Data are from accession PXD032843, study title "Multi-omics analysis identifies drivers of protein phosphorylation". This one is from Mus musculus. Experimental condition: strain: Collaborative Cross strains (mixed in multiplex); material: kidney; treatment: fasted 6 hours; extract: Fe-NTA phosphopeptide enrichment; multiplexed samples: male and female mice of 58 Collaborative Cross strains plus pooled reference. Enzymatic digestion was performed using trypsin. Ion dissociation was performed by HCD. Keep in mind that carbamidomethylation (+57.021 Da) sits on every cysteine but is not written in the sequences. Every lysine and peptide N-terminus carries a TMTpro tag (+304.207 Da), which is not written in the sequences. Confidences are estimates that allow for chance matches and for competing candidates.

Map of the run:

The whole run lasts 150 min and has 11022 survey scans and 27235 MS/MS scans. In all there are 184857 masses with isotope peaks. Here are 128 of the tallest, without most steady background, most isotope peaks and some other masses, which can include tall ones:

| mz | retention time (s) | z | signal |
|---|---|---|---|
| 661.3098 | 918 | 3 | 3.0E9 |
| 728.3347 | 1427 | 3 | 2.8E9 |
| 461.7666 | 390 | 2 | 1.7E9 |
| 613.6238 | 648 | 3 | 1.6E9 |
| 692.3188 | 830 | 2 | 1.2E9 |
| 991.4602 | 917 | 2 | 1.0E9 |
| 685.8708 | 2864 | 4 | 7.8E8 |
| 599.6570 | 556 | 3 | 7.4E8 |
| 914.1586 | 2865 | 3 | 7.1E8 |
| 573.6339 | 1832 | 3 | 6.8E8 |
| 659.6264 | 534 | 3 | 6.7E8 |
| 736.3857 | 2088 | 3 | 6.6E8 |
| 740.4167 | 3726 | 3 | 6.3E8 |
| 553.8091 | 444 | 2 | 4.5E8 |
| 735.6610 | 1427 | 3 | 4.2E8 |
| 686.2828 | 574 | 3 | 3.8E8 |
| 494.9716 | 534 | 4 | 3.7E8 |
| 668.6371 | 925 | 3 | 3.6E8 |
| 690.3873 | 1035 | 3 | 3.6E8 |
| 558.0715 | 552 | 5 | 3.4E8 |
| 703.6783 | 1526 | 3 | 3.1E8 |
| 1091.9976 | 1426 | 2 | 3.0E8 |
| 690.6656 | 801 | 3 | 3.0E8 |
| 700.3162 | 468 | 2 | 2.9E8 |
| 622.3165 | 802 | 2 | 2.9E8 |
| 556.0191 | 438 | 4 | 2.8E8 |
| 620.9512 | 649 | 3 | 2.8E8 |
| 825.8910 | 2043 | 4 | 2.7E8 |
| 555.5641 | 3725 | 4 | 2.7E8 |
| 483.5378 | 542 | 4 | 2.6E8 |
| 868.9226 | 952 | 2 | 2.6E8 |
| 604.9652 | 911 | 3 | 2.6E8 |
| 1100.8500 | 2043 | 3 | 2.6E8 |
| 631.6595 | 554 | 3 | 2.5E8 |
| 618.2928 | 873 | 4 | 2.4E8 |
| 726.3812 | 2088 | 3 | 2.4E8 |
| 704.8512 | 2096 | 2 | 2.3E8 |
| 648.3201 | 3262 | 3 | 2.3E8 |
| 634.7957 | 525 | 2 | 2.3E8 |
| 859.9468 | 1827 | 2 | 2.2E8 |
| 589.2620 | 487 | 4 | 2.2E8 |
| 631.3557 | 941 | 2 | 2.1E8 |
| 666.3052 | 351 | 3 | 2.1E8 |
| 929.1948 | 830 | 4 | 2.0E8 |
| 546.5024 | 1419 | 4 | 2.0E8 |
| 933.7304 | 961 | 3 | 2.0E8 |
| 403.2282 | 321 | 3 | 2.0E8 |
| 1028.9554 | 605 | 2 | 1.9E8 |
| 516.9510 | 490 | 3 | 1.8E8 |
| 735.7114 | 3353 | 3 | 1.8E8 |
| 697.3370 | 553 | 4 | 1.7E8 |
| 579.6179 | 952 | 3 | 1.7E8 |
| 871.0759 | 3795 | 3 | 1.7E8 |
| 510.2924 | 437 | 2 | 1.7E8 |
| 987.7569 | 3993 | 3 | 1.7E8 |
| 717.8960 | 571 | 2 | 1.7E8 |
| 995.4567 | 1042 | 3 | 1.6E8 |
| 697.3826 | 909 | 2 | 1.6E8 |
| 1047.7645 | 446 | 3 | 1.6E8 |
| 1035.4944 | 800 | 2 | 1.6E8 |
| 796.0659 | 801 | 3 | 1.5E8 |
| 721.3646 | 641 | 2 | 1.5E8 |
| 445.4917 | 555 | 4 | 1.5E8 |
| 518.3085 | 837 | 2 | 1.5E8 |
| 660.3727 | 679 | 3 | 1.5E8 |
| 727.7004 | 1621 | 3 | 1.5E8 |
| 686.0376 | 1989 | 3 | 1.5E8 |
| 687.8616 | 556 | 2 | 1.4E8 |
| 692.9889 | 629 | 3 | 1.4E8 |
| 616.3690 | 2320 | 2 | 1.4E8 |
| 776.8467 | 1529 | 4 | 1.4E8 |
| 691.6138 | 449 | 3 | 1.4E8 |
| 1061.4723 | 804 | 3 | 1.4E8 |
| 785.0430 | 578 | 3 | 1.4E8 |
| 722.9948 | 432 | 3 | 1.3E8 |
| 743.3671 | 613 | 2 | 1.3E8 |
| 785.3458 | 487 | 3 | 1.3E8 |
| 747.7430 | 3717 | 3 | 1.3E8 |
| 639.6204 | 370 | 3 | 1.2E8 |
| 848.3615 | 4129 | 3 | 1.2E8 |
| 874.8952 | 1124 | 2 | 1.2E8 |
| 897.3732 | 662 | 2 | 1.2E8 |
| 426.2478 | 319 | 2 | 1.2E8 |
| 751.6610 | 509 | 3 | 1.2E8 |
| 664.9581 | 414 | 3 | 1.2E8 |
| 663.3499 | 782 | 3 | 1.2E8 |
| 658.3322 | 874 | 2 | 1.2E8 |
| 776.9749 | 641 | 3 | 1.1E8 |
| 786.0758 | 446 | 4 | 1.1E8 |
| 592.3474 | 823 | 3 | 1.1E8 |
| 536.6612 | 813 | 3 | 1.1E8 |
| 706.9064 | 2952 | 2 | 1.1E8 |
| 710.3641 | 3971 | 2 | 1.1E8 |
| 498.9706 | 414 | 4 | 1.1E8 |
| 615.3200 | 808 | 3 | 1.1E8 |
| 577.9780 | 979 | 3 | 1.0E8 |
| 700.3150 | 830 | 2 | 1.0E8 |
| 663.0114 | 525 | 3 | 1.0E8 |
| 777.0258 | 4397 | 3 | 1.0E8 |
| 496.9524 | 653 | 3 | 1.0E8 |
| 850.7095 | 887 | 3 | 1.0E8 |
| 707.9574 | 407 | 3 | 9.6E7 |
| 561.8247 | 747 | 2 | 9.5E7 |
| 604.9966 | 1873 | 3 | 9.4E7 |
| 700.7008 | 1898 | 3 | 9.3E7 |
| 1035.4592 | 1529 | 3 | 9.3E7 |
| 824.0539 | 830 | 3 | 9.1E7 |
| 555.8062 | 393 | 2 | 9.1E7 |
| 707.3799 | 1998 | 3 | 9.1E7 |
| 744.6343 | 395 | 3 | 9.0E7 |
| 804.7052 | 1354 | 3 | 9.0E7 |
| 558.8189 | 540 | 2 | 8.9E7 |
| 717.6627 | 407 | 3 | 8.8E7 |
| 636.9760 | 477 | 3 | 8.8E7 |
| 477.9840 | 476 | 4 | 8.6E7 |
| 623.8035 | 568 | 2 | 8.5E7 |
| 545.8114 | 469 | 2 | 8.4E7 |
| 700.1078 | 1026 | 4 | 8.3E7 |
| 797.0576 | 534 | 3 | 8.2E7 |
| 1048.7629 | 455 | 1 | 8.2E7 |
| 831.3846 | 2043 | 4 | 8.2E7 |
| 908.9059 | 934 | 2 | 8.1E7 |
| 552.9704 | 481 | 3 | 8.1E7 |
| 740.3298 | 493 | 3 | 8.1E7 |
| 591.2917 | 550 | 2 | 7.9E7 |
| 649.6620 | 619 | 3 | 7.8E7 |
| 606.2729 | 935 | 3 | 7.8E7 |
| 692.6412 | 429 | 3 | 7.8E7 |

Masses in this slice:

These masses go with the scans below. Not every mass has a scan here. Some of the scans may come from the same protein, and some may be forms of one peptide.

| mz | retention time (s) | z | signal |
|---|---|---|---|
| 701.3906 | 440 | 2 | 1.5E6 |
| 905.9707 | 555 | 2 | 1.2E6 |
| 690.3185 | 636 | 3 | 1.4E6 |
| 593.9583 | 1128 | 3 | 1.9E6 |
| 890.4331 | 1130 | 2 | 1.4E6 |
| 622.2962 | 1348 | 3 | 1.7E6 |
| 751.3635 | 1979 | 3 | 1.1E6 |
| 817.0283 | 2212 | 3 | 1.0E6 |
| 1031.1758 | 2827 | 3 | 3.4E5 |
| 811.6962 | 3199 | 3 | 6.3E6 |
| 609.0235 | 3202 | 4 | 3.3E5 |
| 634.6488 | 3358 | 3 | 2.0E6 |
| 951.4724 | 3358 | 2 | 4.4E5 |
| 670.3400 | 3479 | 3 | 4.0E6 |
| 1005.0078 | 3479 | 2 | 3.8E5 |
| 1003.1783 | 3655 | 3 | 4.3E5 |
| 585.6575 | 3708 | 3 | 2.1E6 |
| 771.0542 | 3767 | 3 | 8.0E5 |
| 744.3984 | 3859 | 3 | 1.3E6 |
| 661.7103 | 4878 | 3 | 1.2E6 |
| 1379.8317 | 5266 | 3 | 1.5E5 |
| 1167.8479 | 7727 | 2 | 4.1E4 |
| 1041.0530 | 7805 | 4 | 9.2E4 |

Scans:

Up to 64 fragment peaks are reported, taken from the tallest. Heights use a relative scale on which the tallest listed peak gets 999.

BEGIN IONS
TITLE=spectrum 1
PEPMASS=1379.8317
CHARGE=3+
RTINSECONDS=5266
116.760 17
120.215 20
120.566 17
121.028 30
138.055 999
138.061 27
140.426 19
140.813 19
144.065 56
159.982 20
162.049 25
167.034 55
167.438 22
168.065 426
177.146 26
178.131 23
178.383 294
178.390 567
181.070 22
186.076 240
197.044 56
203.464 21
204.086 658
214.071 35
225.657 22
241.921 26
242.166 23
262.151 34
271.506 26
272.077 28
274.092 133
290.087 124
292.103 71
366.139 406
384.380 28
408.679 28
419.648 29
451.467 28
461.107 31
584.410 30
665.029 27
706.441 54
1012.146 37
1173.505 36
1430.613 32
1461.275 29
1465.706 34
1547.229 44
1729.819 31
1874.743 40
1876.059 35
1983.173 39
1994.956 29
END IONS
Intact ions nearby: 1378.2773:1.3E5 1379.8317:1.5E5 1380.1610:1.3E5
Match: not identified

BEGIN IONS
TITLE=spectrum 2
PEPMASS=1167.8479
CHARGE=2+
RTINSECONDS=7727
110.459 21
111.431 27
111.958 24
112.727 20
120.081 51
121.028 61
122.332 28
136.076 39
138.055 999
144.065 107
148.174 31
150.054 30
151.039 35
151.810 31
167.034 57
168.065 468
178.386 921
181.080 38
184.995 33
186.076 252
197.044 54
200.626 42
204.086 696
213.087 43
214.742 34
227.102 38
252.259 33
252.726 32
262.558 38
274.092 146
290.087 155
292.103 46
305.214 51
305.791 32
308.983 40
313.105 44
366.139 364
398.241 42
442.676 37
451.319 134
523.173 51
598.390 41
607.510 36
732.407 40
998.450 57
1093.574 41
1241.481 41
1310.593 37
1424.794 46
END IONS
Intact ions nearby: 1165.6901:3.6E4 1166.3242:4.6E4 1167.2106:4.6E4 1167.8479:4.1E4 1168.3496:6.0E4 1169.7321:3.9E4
Match: no peptide assigned

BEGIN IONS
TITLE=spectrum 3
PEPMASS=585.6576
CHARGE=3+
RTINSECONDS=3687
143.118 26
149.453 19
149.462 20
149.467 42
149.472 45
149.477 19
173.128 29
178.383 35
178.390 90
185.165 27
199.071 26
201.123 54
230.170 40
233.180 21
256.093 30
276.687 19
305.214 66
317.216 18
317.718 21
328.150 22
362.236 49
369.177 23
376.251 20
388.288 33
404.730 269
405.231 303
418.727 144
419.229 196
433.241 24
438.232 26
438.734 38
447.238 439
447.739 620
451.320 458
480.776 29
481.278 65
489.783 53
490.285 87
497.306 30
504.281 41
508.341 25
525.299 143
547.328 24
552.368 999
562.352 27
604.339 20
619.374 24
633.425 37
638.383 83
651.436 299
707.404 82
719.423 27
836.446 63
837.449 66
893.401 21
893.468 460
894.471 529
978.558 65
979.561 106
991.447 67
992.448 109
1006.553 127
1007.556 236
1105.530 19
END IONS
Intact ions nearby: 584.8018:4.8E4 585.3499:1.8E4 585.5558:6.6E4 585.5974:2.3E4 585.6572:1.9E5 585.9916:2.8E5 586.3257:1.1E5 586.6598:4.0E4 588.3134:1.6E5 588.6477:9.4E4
Match: GYLS[Phospho]EGLVTK
Posterior probability: 0.99
Source protein: Mitogen-activated protein kinase 4 (Mapk4, Q6P5G0)
Marked peaks:
  173.128 int(VT-28)
  201.123 int(VT)
  276.687 y2^2
  305.214 tag ion
  317.216 y3-18^2
  362.236 b1
  451.320 y1
  497.306 a2
  525.299 b2
  552.368 y2
  633.425 y3-18
  638.383 b3
  651.436 y3
  707.404 b4-98
  836.446 b5-98
  837.449 b5-98 13C
  893.468 b6-98
  991.447 b6
  1006.553 b7-98

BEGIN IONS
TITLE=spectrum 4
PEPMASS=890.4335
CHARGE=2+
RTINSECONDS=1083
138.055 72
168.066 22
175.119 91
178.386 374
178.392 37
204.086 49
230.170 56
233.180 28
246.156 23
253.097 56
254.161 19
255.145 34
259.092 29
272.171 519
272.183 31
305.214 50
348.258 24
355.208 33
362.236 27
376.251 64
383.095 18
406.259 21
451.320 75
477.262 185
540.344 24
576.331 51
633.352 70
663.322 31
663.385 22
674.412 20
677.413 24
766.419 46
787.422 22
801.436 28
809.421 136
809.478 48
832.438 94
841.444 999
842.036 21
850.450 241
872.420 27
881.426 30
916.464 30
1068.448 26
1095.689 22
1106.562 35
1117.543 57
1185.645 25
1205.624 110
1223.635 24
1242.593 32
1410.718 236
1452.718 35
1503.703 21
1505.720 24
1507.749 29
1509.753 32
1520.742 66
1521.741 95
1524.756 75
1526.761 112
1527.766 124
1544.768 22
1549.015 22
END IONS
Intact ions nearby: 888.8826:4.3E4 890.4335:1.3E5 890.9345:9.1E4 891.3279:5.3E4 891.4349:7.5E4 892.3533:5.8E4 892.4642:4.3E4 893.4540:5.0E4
Match: GDVGPGESGGPLT[Phospho]PR
Posterior probability: 0.99
Source protein: ETS domain-containing transcription factor ERF (Erf, P70459)
Marked peaks:
  175.119 y1
  254.161 y2-18
  255.145 y2-17
  272.171 y2
  305.214 tag ion
  355.208 y3-98
  362.236 b1
  477.262 b2
  576.331 b3
  633.352 b4
  663.322 y5
  766.419 y8-98
  787.422 b6
  841.444 precursor-98^2
  881.426 precursor-18^2
  916.464 b7
  1106.562 y12-98
  1117.543 b10
  1205.624 y13-98
  1410.718 b13-98

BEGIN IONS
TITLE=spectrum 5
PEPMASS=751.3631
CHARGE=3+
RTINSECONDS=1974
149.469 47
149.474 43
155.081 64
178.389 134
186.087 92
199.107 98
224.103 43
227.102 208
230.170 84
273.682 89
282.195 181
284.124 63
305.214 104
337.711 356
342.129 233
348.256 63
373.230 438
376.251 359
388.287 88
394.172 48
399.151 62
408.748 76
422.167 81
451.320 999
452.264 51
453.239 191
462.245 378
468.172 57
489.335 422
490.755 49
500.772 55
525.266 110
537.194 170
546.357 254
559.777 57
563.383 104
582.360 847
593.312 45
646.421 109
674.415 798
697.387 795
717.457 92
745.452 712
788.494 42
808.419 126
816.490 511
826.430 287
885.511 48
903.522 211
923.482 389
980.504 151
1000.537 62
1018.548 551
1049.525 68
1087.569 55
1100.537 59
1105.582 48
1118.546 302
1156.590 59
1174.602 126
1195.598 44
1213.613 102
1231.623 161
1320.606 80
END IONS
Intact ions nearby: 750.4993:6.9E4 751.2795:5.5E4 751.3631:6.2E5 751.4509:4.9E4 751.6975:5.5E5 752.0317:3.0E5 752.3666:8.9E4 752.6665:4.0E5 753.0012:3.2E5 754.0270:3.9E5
Match: ALGQAASDSS[Phospho]GPEDMK
Posterior probability: 0.90
Competing matches: ALGQAASDS[Phospho]SGPEDMK, probability 0.10
Source protein: BOS complex subunit NOMO1 (Nomo1, Q6GQT9)
Marked peaks for the leading candidate:
  155.081 int(GP)
  186.087 int(GQ)
  199.107 int(PE-28)
  227.102 int(PE)
  284.124 int(GPE)
  305.214 tag ion
  342.129 int(PED)
  348.256 a1
  376.251 b1
  399.151 int(GPED)
  451.320 y1
  453.239 y5-18^2
  462.245 y5^2
  489.335 b2
  490.755 y6^2
  525.266 y7-98^2
  546.357 b3
  582.360 y2
  646.421 a4
  674.415 b4
  697.387 y3
  717.457 a5
  745.452 b5
  788.494 a6
  808.419 y4-18
  816.490 b6
  826.430 y4
  885.511 b7-18
  903.522 b7
  923.482 y5
  980.504 y6
  1000.537 b8-18
  1018.548 b8
  1049.525 y7-98
  1087.569 b9-18
  1105.582 b9
  1174.602 b10-98
  1231.623 b11-98

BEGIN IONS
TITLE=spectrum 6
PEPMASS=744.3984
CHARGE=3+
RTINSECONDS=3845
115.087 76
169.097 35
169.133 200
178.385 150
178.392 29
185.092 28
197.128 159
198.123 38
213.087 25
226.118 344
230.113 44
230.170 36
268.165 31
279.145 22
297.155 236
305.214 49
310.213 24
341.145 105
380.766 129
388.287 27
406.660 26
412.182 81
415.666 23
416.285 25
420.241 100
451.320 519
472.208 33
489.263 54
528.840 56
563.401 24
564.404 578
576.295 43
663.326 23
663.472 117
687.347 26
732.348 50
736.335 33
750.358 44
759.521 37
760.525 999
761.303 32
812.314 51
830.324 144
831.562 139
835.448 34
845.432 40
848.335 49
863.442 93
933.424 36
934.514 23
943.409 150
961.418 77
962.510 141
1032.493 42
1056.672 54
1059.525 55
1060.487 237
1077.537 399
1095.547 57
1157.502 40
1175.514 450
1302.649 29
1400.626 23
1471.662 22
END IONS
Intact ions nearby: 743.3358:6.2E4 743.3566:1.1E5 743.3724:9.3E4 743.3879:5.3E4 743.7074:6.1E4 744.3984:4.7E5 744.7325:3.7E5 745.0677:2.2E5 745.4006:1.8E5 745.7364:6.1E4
Match: DS[Phospho]SSSLVDPQAPVIK
Posterior probability: 0.70
Competing matches: DSS[Phospho]SSLVDPQAPVIK, probability 0.25
Source protein: FERM, ARHGEF and pleckstrin domain-containing protein 2 (Farp2, Q91VS8)
Marked peaks for the leading candidate:
  169.097 int(AP)
  169.133 int(PV-28)
  185.092 int(DP-28)
  197.128 int(PV)
  198.123 int(PQ-28)
  213.087 int(DP)
  226.118 int(PQ)
  268.165 int(APV)
  297.155 int(PQA)
  305.214 tag ion
  310.213 int(PVI)
  341.145 int(DPQ)
  380.766 y4^2
  412.182 int(DPQA)
  416.285 y5^2
  420.241 b1
  451.320 y1
  489.263 b2-98
  528.840 y7^2
  564.404 y2
  576.295 b3-98
  663.326 b4-98
  663.472 y3
  750.358 b5-98
  760.525 y4
  761.303 b4
  830.324 b5-18
  831.562 y5
  848.335 b5
  863.442 b6-98
  933.424 a6
  943.409 b6-18
  961.418 b6
  962.510 b7-98
  1032.493 a7
  1056.672 y7
  1060.487 b7
  1077.537 b8-98
  1157.502 b8-18
  1175.514 b8
  1302.649 b10-98
  1400.626 b10
  1471.662 b11

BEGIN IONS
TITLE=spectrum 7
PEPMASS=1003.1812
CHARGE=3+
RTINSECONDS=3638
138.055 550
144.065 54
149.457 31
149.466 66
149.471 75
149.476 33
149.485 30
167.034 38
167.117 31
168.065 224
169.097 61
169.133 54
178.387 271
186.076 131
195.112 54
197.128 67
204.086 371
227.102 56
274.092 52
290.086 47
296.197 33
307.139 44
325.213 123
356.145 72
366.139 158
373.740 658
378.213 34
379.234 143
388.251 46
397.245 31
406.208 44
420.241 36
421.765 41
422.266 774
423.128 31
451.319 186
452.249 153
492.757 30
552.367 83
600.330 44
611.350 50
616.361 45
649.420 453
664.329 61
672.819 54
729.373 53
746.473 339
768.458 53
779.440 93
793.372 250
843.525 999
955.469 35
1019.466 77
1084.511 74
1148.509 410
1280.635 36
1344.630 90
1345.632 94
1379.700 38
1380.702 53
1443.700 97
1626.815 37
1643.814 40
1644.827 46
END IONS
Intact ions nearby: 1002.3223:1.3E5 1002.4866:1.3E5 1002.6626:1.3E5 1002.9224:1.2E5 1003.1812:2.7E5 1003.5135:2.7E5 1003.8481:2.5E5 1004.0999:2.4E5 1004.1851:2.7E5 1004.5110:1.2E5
Match: M[Oxidation]PDEPEEPVVTVSS[Phospho]PAVPPPTK
Posterior probability: 0.75
Competing matches: M[Oxidation]PDEPEEPVVTVS[Phospho]SPAVPPPTK, probability 0.20
Source protein: Bromodomain-containing protein 4 (Brd4, Q9ESU6)
Marked peaks for the leading candidate:
  167.117 int(PP-28)
  169.097 int(PA)
  169.133 int(PV-28)
  195.112 int(PP)
  197.128 int(PV)
  227.102 int(EP)
  296.197 int(PVV)
  325.213 y3^2
  356.145 int(EPE)
  373.740 y4^2
  397.245 int(PVVT)
  422.266 y5^2
  423.128 int(SS[Phospho]PA)
  451.319 y1
  452.249 b1
  552.367 y2
  600.330 b3-64
  649.420 y3
  664.329 b3
  729.373 b4-64
  746.473 y4
  793.372 b4
  843.525 y5
  955.469 b6-64
  1019.466 b6
  1084.511 b7-64
  1148.509 b7
  1280.635 b9-64
  1344.630 b9
  1345.632 b9 13C
  1379.700 b10-64
  1380.702 b10-64 13C
  1443.700 b10
  1643.814 b12
  1644.827 b12 13C

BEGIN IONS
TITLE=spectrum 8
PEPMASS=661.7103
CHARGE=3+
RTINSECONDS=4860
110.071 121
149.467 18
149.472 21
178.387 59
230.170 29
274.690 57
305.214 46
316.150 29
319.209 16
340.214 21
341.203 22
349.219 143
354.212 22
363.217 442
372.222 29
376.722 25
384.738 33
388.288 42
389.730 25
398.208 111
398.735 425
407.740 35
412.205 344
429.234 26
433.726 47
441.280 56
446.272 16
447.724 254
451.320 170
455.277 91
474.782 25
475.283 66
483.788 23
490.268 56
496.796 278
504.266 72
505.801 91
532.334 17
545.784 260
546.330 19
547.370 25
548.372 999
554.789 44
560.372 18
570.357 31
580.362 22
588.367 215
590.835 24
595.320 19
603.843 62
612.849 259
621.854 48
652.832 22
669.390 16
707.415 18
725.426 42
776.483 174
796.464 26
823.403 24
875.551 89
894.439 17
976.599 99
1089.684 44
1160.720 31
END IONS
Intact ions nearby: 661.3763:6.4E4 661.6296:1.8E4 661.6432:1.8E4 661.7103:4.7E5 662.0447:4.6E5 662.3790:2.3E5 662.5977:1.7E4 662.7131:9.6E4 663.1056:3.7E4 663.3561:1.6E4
Match: TS[Phospho]LHALTVDLPK
Posterior probability: 0.50
Competing matches: T[Phospho]SLHALTVDLPK, probability 0.45
Source protein: FERM, ARHGEF and pleckstrin domain-containing protein 2 (Farp2, Q91VS8)
Marked peaks for the leading candidate:
  110.071 H immonium
  274.690 y2^2
  305.214 tag ion
  316.150 int(TVD)
  363.217 b4-98^2
  398.735 b5-98^2
  412.205 b4^2
  429.234 int(LTVD)
  447.724 b5^2
  451.320 y1
  455.277 b6-98^2
  475.283 b2-98
  504.266 b6^2
  505.801 b7-98^2
  545.784 b7-18^2
  548.372 y2
  554.789 b7^2
  588.367 b3-98
  595.320 b8-18^2
  612.849 b9-98^2
  652.832 b9-18^2
  669.390 b10-98^2
  725.426 b4-98
  776.483 y4
  796.464 b5-98
  823.403 b4
  875.551 y5
  894.439 b5
  976.599 y6
  1089.684 y7
  1160.720 y8

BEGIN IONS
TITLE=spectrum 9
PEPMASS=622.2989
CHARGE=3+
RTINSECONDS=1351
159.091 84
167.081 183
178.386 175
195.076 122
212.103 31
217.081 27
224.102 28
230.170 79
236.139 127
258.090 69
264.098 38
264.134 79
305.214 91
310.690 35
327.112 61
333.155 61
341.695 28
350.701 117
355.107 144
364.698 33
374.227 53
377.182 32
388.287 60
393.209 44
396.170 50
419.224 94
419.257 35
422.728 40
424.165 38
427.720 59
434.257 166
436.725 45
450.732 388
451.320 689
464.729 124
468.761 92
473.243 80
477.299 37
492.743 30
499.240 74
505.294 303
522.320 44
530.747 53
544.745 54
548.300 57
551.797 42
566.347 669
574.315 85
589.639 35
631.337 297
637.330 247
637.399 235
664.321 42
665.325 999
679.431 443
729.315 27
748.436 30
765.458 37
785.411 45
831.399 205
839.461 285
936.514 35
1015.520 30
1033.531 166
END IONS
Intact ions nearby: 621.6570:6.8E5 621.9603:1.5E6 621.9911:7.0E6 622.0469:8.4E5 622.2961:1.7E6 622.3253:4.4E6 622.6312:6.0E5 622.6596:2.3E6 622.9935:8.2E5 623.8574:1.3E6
Match: EACPS[Phospho]PCLDK
Posterior probability: 0.99
Source protein: FERM, ARHGEF and pleckstrin domain-containing protein 2 (Farp2, Q91VS8)
Marked peaks:
  258.090 int(CP)
  305.214 tag ion
  434.257 b1
  451.320 y1
  468.761 y5^2
  477.299 a2
  505.294 b2
  551.797 y7-98^2
  566.347 y2
  589.639 precursor-98^3
  637.330 a3
  665.325 b3
  679.431 y3
  831.399 b5-98
  839.461 y4
  936.514 y5

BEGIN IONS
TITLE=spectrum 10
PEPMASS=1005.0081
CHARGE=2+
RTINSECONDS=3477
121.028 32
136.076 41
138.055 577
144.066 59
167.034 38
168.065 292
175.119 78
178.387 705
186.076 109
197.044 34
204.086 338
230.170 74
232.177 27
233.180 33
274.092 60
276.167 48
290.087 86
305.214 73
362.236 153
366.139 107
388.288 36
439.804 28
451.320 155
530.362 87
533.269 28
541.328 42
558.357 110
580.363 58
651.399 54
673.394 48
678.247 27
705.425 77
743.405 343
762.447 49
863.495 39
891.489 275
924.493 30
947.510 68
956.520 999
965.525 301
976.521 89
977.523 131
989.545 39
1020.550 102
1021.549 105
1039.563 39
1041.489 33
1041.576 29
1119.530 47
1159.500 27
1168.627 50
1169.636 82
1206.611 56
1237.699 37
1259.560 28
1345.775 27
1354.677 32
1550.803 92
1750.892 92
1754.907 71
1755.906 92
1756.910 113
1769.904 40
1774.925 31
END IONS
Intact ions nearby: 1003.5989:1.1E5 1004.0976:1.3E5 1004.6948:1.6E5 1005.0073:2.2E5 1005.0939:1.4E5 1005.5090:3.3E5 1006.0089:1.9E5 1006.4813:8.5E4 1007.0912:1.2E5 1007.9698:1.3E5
Match: GPVFGEPPT[Phospho]PLQETR
Posterior probability: 0.99
Source protein: Single Ig IL-1-related receptor (Sigirr, Q9JLZ8)
Marked peaks:
  175.119 y1
  276.167 y2
  305.214 tag ion
  362.236 b1
  530.362 a3
  533.269 y4
  558.357 b3
  705.425 b4
  743.405 y6
  762.447 b5
  863.495 a6
  891.489 b6
  1020.550 y9-98
  1021.549 y9-98 13C
  1168.627 b9-98
  1206.611 y11-98

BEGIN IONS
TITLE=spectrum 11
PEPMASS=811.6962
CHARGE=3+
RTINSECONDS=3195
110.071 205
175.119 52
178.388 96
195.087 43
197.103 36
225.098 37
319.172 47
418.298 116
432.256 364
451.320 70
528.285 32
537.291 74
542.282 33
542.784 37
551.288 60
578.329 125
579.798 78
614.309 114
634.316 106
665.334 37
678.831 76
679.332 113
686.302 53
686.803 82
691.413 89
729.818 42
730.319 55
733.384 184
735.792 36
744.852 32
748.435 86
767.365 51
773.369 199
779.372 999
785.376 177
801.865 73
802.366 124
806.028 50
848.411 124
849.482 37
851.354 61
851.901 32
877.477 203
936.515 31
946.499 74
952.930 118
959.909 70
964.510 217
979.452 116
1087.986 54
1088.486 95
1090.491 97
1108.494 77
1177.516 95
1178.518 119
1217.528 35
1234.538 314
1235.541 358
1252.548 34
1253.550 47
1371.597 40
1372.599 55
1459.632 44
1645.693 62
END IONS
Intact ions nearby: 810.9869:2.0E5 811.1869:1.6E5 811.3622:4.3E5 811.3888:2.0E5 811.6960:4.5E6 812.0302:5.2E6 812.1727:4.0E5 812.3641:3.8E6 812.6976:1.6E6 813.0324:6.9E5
Match: ICIGESHGS[Phospho]EMDVSDLGSR
Posterior probability: 0.99
Source protein: Single Ig IL-1-related receptor (Sigirr, Q9JLZ8)
Marked peaks:
  110.071 H immonium
  175.119 y1
  195.087 int(HG)
  197.103 int(SH-28)
  225.098 int(SH)
  319.172 y3
  418.298 b1
  432.256 y4
  542.282 b7-18^2
  542.784 b7-18^2 13C
  551.288 b7^2
  578.329 b2
  579.798 b8^2
  614.309 b9-98^2
  634.316 y6
  678.831 b10-98^2
  679.332 b10-98^2 13C
  686.302 y13-98^2
  686.803 y13-98^2 13C
  691.413 b3
  729.818 y14-98^2
  730.319 y14-98^2 13C
  733.384 y7
  748.435 b4
  801.865 b12-98^2
  802.366 b12-98^2 13C
  806.028 precursor-17^3
  848.411 y8
  849.482 a5
  877.477 b5
  936.515 a6
  946.499 b6-18
  964.510 b6
  979.452 y9
  1090.491 y10-18
  1108.494 y10
  1177.516 y11-98
  1178.518 y11-98 13C
  1234.538 y12-98
  1235.541 y12-98 13C
  1371.597 y13-98
  1372.599 y13-98 13C

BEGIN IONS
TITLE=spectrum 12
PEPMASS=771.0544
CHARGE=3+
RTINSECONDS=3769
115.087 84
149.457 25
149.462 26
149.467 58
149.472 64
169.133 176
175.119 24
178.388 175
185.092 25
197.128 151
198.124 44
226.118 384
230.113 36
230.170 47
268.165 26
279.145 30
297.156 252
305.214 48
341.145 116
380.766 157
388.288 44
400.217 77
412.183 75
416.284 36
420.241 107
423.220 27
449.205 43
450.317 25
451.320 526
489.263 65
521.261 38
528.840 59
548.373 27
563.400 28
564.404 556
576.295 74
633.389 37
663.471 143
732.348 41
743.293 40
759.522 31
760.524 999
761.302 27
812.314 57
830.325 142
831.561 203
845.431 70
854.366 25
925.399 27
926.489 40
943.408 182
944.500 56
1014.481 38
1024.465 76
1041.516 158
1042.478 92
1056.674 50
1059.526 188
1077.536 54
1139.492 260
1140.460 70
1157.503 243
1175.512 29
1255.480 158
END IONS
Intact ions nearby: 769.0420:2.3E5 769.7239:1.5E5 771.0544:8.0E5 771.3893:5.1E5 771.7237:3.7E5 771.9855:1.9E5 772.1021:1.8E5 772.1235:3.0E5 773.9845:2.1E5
Match: DS[Phospho]SSS[Phospho]LVDPQAPVIK
Posterior probability: 0.60
Competing matches: DS[Phospho]SS[Phospho]SLVDPQAPVIK, probability 0.15; DSS[Phospho]SS[Phospho]LVDPQAPVIK, probability 0.10; DSS[Phospho]S[Phospho]SLVDPQAPVIK, probability 0.05
Source protein: FERM, ARHGEF and pleckstrin domain-containing protein 2 (Farp2, Q91VS8)
Marked peaks for the leading candidate:
  169.133 int(PV-28)
  197.128 int(PV)
  198.124 int(PQ-28)
  226.118 int(PQ)
  268.165 int(APV)
  297.156 int(PQA)
  305.214 tag ion
  341.145 int(DPQ)
  380.766 y4^2
  412.183 int(DPQA)
  416.284 y5^2
  420.241 b1
  451.320 y1
  489.263 b2-98
  528.840 y7^2
  564.404 y2
  576.295 b3-98
  663.471 y3
  743.293 b4-18
  760.524 y4
  761.302 b4
  830.325 b5-98
  831.561 y5
  943.408 b6-98
  1042.478 b7-98
  1056.674 y7
  1140.460 b7
  1157.503 b8-98
  1255.480 b8

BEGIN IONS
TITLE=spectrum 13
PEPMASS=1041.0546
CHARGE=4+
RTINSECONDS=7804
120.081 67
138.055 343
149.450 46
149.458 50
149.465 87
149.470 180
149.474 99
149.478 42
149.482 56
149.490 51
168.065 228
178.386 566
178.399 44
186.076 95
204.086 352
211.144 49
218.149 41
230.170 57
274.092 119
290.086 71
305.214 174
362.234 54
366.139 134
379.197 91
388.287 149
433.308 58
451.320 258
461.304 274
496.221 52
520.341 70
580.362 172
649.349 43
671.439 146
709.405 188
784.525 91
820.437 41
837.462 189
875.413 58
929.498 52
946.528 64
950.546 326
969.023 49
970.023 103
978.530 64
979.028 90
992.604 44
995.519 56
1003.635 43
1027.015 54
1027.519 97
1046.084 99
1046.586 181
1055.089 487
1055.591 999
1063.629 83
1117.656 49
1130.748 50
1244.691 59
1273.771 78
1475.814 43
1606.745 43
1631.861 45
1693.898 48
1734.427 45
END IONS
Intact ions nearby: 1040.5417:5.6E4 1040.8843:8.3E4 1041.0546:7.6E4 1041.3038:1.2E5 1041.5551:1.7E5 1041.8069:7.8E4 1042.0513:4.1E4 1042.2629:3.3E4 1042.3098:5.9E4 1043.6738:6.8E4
Match: GVPIIFADELDDSKPPPS[Phospho]SSM[Oxidation]PLILQEEK
Posterior probability: 0.30
Competing matches: GVPIIFADELDDSKPPPSSS[Phospho]M[Oxidation]PLILQEEK, probability 0.30; GVPIIFADELDDSKPPPSS[Phospho]SM[Oxidation]PLILQEEK, probability 0.30
Source protein: Dystroglycan 1 (Dag1, Q62165)
Marked peaks for the leading candidate:
  120.081 F immonium
  305.214 tag ion
  362.234 b1
  433.308 a2
  451.320 y1
  461.304 b2
  580.362 y2
  671.439 b4
  709.405 y3
  784.525 b5
  820.437 y4-17
  837.462 y4
  929.498 y14-98^2
  950.546 y5
  1027.015 y15^2
  1027.519 y15^2 13C
  1046.084 b14-18^2
  1046.586 b14-18^2 13C
  1055.089 b14^2
  1055.591 b14^2 13C
  1063.629 y6
  1117.656 b8
  1273.771 y8

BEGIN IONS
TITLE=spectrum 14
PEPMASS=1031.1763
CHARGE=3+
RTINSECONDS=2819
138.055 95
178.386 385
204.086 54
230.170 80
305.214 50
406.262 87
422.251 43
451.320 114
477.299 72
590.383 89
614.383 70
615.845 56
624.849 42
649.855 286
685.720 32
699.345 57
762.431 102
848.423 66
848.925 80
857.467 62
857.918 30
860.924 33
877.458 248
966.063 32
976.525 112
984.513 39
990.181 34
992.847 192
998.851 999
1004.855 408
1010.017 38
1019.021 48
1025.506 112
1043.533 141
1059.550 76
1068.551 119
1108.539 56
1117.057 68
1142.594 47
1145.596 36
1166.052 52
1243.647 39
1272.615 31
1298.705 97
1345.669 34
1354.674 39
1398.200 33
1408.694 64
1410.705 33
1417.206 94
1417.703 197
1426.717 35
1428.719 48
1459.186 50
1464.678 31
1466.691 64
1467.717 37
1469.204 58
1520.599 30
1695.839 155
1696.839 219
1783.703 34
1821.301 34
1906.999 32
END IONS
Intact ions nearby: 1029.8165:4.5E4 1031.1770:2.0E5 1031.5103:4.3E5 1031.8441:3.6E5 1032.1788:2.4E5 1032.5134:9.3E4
Match: TALGDDVPRS[Phospho]PPEETVGENEYK
Posterior probability: 0.99
Source protein: Structure-specific endonuclease subunit SLX4 (Slx4, Q6P1D7)
Marked peaks:
  305.214 tag ion
  406.262 b1
  451.320 y1
  477.299 b2
  590.383 b3
  614.383 y2
  649.855 b10-98^2
  762.431 b5
  848.423 y12^2
  848.925 y12^2 13C
  857.467 y4
  877.458 b6
  976.525 b7
  1025.506 precursor-17^3
  1043.533 y6
  1142.594 y7
  1166.052 b19-18^2
  1243.647 y8
  1298.705 b10-98
  1354.674 y9-18
  1695.839 y12
  1696.839 y12 13C

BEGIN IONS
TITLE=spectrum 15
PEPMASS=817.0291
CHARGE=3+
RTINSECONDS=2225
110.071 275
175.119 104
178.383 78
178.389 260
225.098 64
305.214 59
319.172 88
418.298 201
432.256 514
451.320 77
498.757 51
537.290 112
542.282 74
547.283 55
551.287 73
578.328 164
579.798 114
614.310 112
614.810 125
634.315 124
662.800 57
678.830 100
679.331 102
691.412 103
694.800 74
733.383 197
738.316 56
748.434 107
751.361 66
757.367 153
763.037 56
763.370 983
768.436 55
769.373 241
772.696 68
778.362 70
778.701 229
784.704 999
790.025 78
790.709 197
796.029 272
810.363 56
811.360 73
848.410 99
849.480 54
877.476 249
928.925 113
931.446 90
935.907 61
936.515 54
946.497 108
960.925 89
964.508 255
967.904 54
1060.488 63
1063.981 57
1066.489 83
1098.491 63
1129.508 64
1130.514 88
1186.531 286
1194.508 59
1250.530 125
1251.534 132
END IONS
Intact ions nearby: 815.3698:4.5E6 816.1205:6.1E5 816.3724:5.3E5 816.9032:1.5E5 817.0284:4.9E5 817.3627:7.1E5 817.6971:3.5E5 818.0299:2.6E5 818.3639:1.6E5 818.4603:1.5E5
Relative to scan 11, this peptide measures about 16.00 Da heavier. The peaks in common include scan 11's b7^2, b8^2, y1, y3, y4, y6, y7 and y8.
Match: ICIGESHGS[Phospho]EM[Oxidation]DVSDLGSR
Posterior probability: 0.99
Source protein: Single Ig IL-1-related receptor (Sigirr, Q9JLZ8)
Marked peaks:
  110.071 H immonium
  175.119 y1
  305.214 tag ion
  319.172 y3
  418.298 b1
  432.256 y4
  542.282 b7-18^2
  547.283 y5
  551.287 b7^2
  578.328 b2
  579.798 b8^2
  614.310 b9-98^2
  614.810 b9-98^2 13C
  634.315 y6
  678.830 b10-98^2
  679.331 b10-98^2 13C
  691.412 b3
  733.383 y7
  748.434 b4
  811.360 precursor-17^3
  848.410 y8
  849.480 a5
  877.476 b5
  931.446 y9-64
  936.515 a6
  946.497 b6-18
  964.508 b6
  1060.488 y10-64
  1250.530 y12-98
  1251.534 y12-98 13C

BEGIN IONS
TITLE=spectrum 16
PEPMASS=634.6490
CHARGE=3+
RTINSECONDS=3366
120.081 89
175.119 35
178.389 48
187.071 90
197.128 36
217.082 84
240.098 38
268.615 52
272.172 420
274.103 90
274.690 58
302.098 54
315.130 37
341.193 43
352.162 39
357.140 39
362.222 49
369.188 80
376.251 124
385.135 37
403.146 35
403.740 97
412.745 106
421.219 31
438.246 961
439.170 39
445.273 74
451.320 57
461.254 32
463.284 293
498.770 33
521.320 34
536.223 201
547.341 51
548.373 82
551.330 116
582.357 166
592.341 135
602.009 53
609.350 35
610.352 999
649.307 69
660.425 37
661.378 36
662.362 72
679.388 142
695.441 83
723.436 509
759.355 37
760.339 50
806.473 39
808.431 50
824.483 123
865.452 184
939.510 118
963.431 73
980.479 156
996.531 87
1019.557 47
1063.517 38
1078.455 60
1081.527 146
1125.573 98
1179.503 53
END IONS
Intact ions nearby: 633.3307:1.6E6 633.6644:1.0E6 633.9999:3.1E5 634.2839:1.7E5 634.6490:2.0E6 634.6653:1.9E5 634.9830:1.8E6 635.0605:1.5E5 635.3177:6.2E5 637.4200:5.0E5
Match: ASFITDGEQLPS[Phospho]PR
Posterior probability: 0.99
Source protein: Alpha-methylacyl-CoA racemase (Amacr, O09174)
Marked peaks:
  120.081 F immonium
  175.119 y1
  187.071 int(GE)
  217.082 int(TD)
  268.615 y4^2
  272.172 y2
  274.103 int(TDG)
  302.098 int(DGE)
  315.130 int(GEQ)
  341.193 y3-98
  376.251 b1
  403.146 int(TDGE)
  438.246 y4-98
  439.170 y3
  445.273 b2-18
  463.284 b2
  536.223 y4
  551.330 y5-98
  582.357 a3
  592.341 b3-18
  610.352 b3
  649.307 y5
  679.388 y6-98
  695.441 a4
  723.436 b4
  759.355 y6-18
  760.339 y6-17
  806.473 b5-18
  808.431 y7-98
  824.483 b5
  865.452 y8-98
  939.510 b6
  963.431 y8
  980.479 y9-98
  996.531 b7
  1078.455 y9
  1081.527 y10-98
  1125.573 b8
  1179.503 y10

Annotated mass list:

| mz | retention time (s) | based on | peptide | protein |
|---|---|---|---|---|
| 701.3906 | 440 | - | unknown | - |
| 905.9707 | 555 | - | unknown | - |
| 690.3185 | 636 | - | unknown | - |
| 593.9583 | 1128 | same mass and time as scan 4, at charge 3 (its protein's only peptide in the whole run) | GDVGPGESGGPLT[Phospho]PR | Erf (rests on one peptide) |
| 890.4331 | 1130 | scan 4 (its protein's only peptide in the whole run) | GDVGPGESGGPLT[Phospho]PR | Erf (rests on one peptide) |
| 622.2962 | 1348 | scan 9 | EACPS[Phospho]PCLDK | Farp2 |
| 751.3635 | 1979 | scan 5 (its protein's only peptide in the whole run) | ALGQAASDSS[Phospho]GPEDMK (site uncertain) | Nomo1 (rests on one peptide) |
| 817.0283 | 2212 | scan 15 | ICIGESHGS[Phospho]EM[Oxidation]DVSDLGSR | Sigirr |
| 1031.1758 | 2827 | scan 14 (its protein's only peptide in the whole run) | TALGDDVPRS[Phospho]PPEETVGENEYK | Slx4 (rests on one peptide) |
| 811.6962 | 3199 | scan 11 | ICIGESHGS[Phospho]EMDVSDLGSR | Sigirr |
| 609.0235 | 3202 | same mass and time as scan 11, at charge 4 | ICIGESHGS[Phospho]EMDVSDLGSR | Sigirr |
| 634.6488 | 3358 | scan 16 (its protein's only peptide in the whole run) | ASFITDGEQLPS[Phospho]PR | Amacr (rests on one peptide) |
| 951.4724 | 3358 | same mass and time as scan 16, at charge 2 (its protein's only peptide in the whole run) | ASFITDGEQLPS[Phospho]PR | Amacr (rests on one peptide) |
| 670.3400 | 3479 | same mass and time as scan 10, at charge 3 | GPVFGEPPT[Phospho]PLQETR | Sigirr |
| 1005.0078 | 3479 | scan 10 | GPVFGEPPT[Phospho]PLQETR | Sigirr |
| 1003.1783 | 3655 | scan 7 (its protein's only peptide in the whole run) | M[Oxidation]PDEPEEPVVTVSS[Phospho]PAVPPPTK (site uncertain) | Brd4 (rests on one peptide) |
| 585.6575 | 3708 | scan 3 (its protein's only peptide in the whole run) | GYLS[Phospho]EGLVTK | Mapk4 (rests on one peptide) |
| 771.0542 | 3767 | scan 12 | DS[Phospho]SSS[Phospho]LVDPQAPVIK (site uncertain) | Farp2 |
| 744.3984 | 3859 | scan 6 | DS[Phospho]SSSLVDPQAPVIK (site uncertain) | Farp2 |
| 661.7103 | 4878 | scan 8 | TS[Phospho]LHALTVDLPK (site uncertain) | Farp2 |
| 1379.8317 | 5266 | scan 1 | unknown | - |
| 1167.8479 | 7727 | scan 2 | unknown | - |
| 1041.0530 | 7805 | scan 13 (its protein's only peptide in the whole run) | GVPIIFADELDDSKPPPS[Phospho]SSM[Oxidation]PLILQEEK (site uncertain) | Dag1 (rests on one peptide) |

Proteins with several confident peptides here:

- Scans 6, 8, 9 and 12: 3 peptides of FERM, ARHGEF and pleckstrin domain-containing protein 2 (Farp2, Q91VS8). These scans cover residues 374-385, 425-439 and 1054-1063 of its 1065 residues.
- Scans 10, 11 and 15: 2 peptides of Single Ig IL-1-related receptor (Sigirr, Q9JLZ8). These scans cover residues 359-392 of its 409 residues.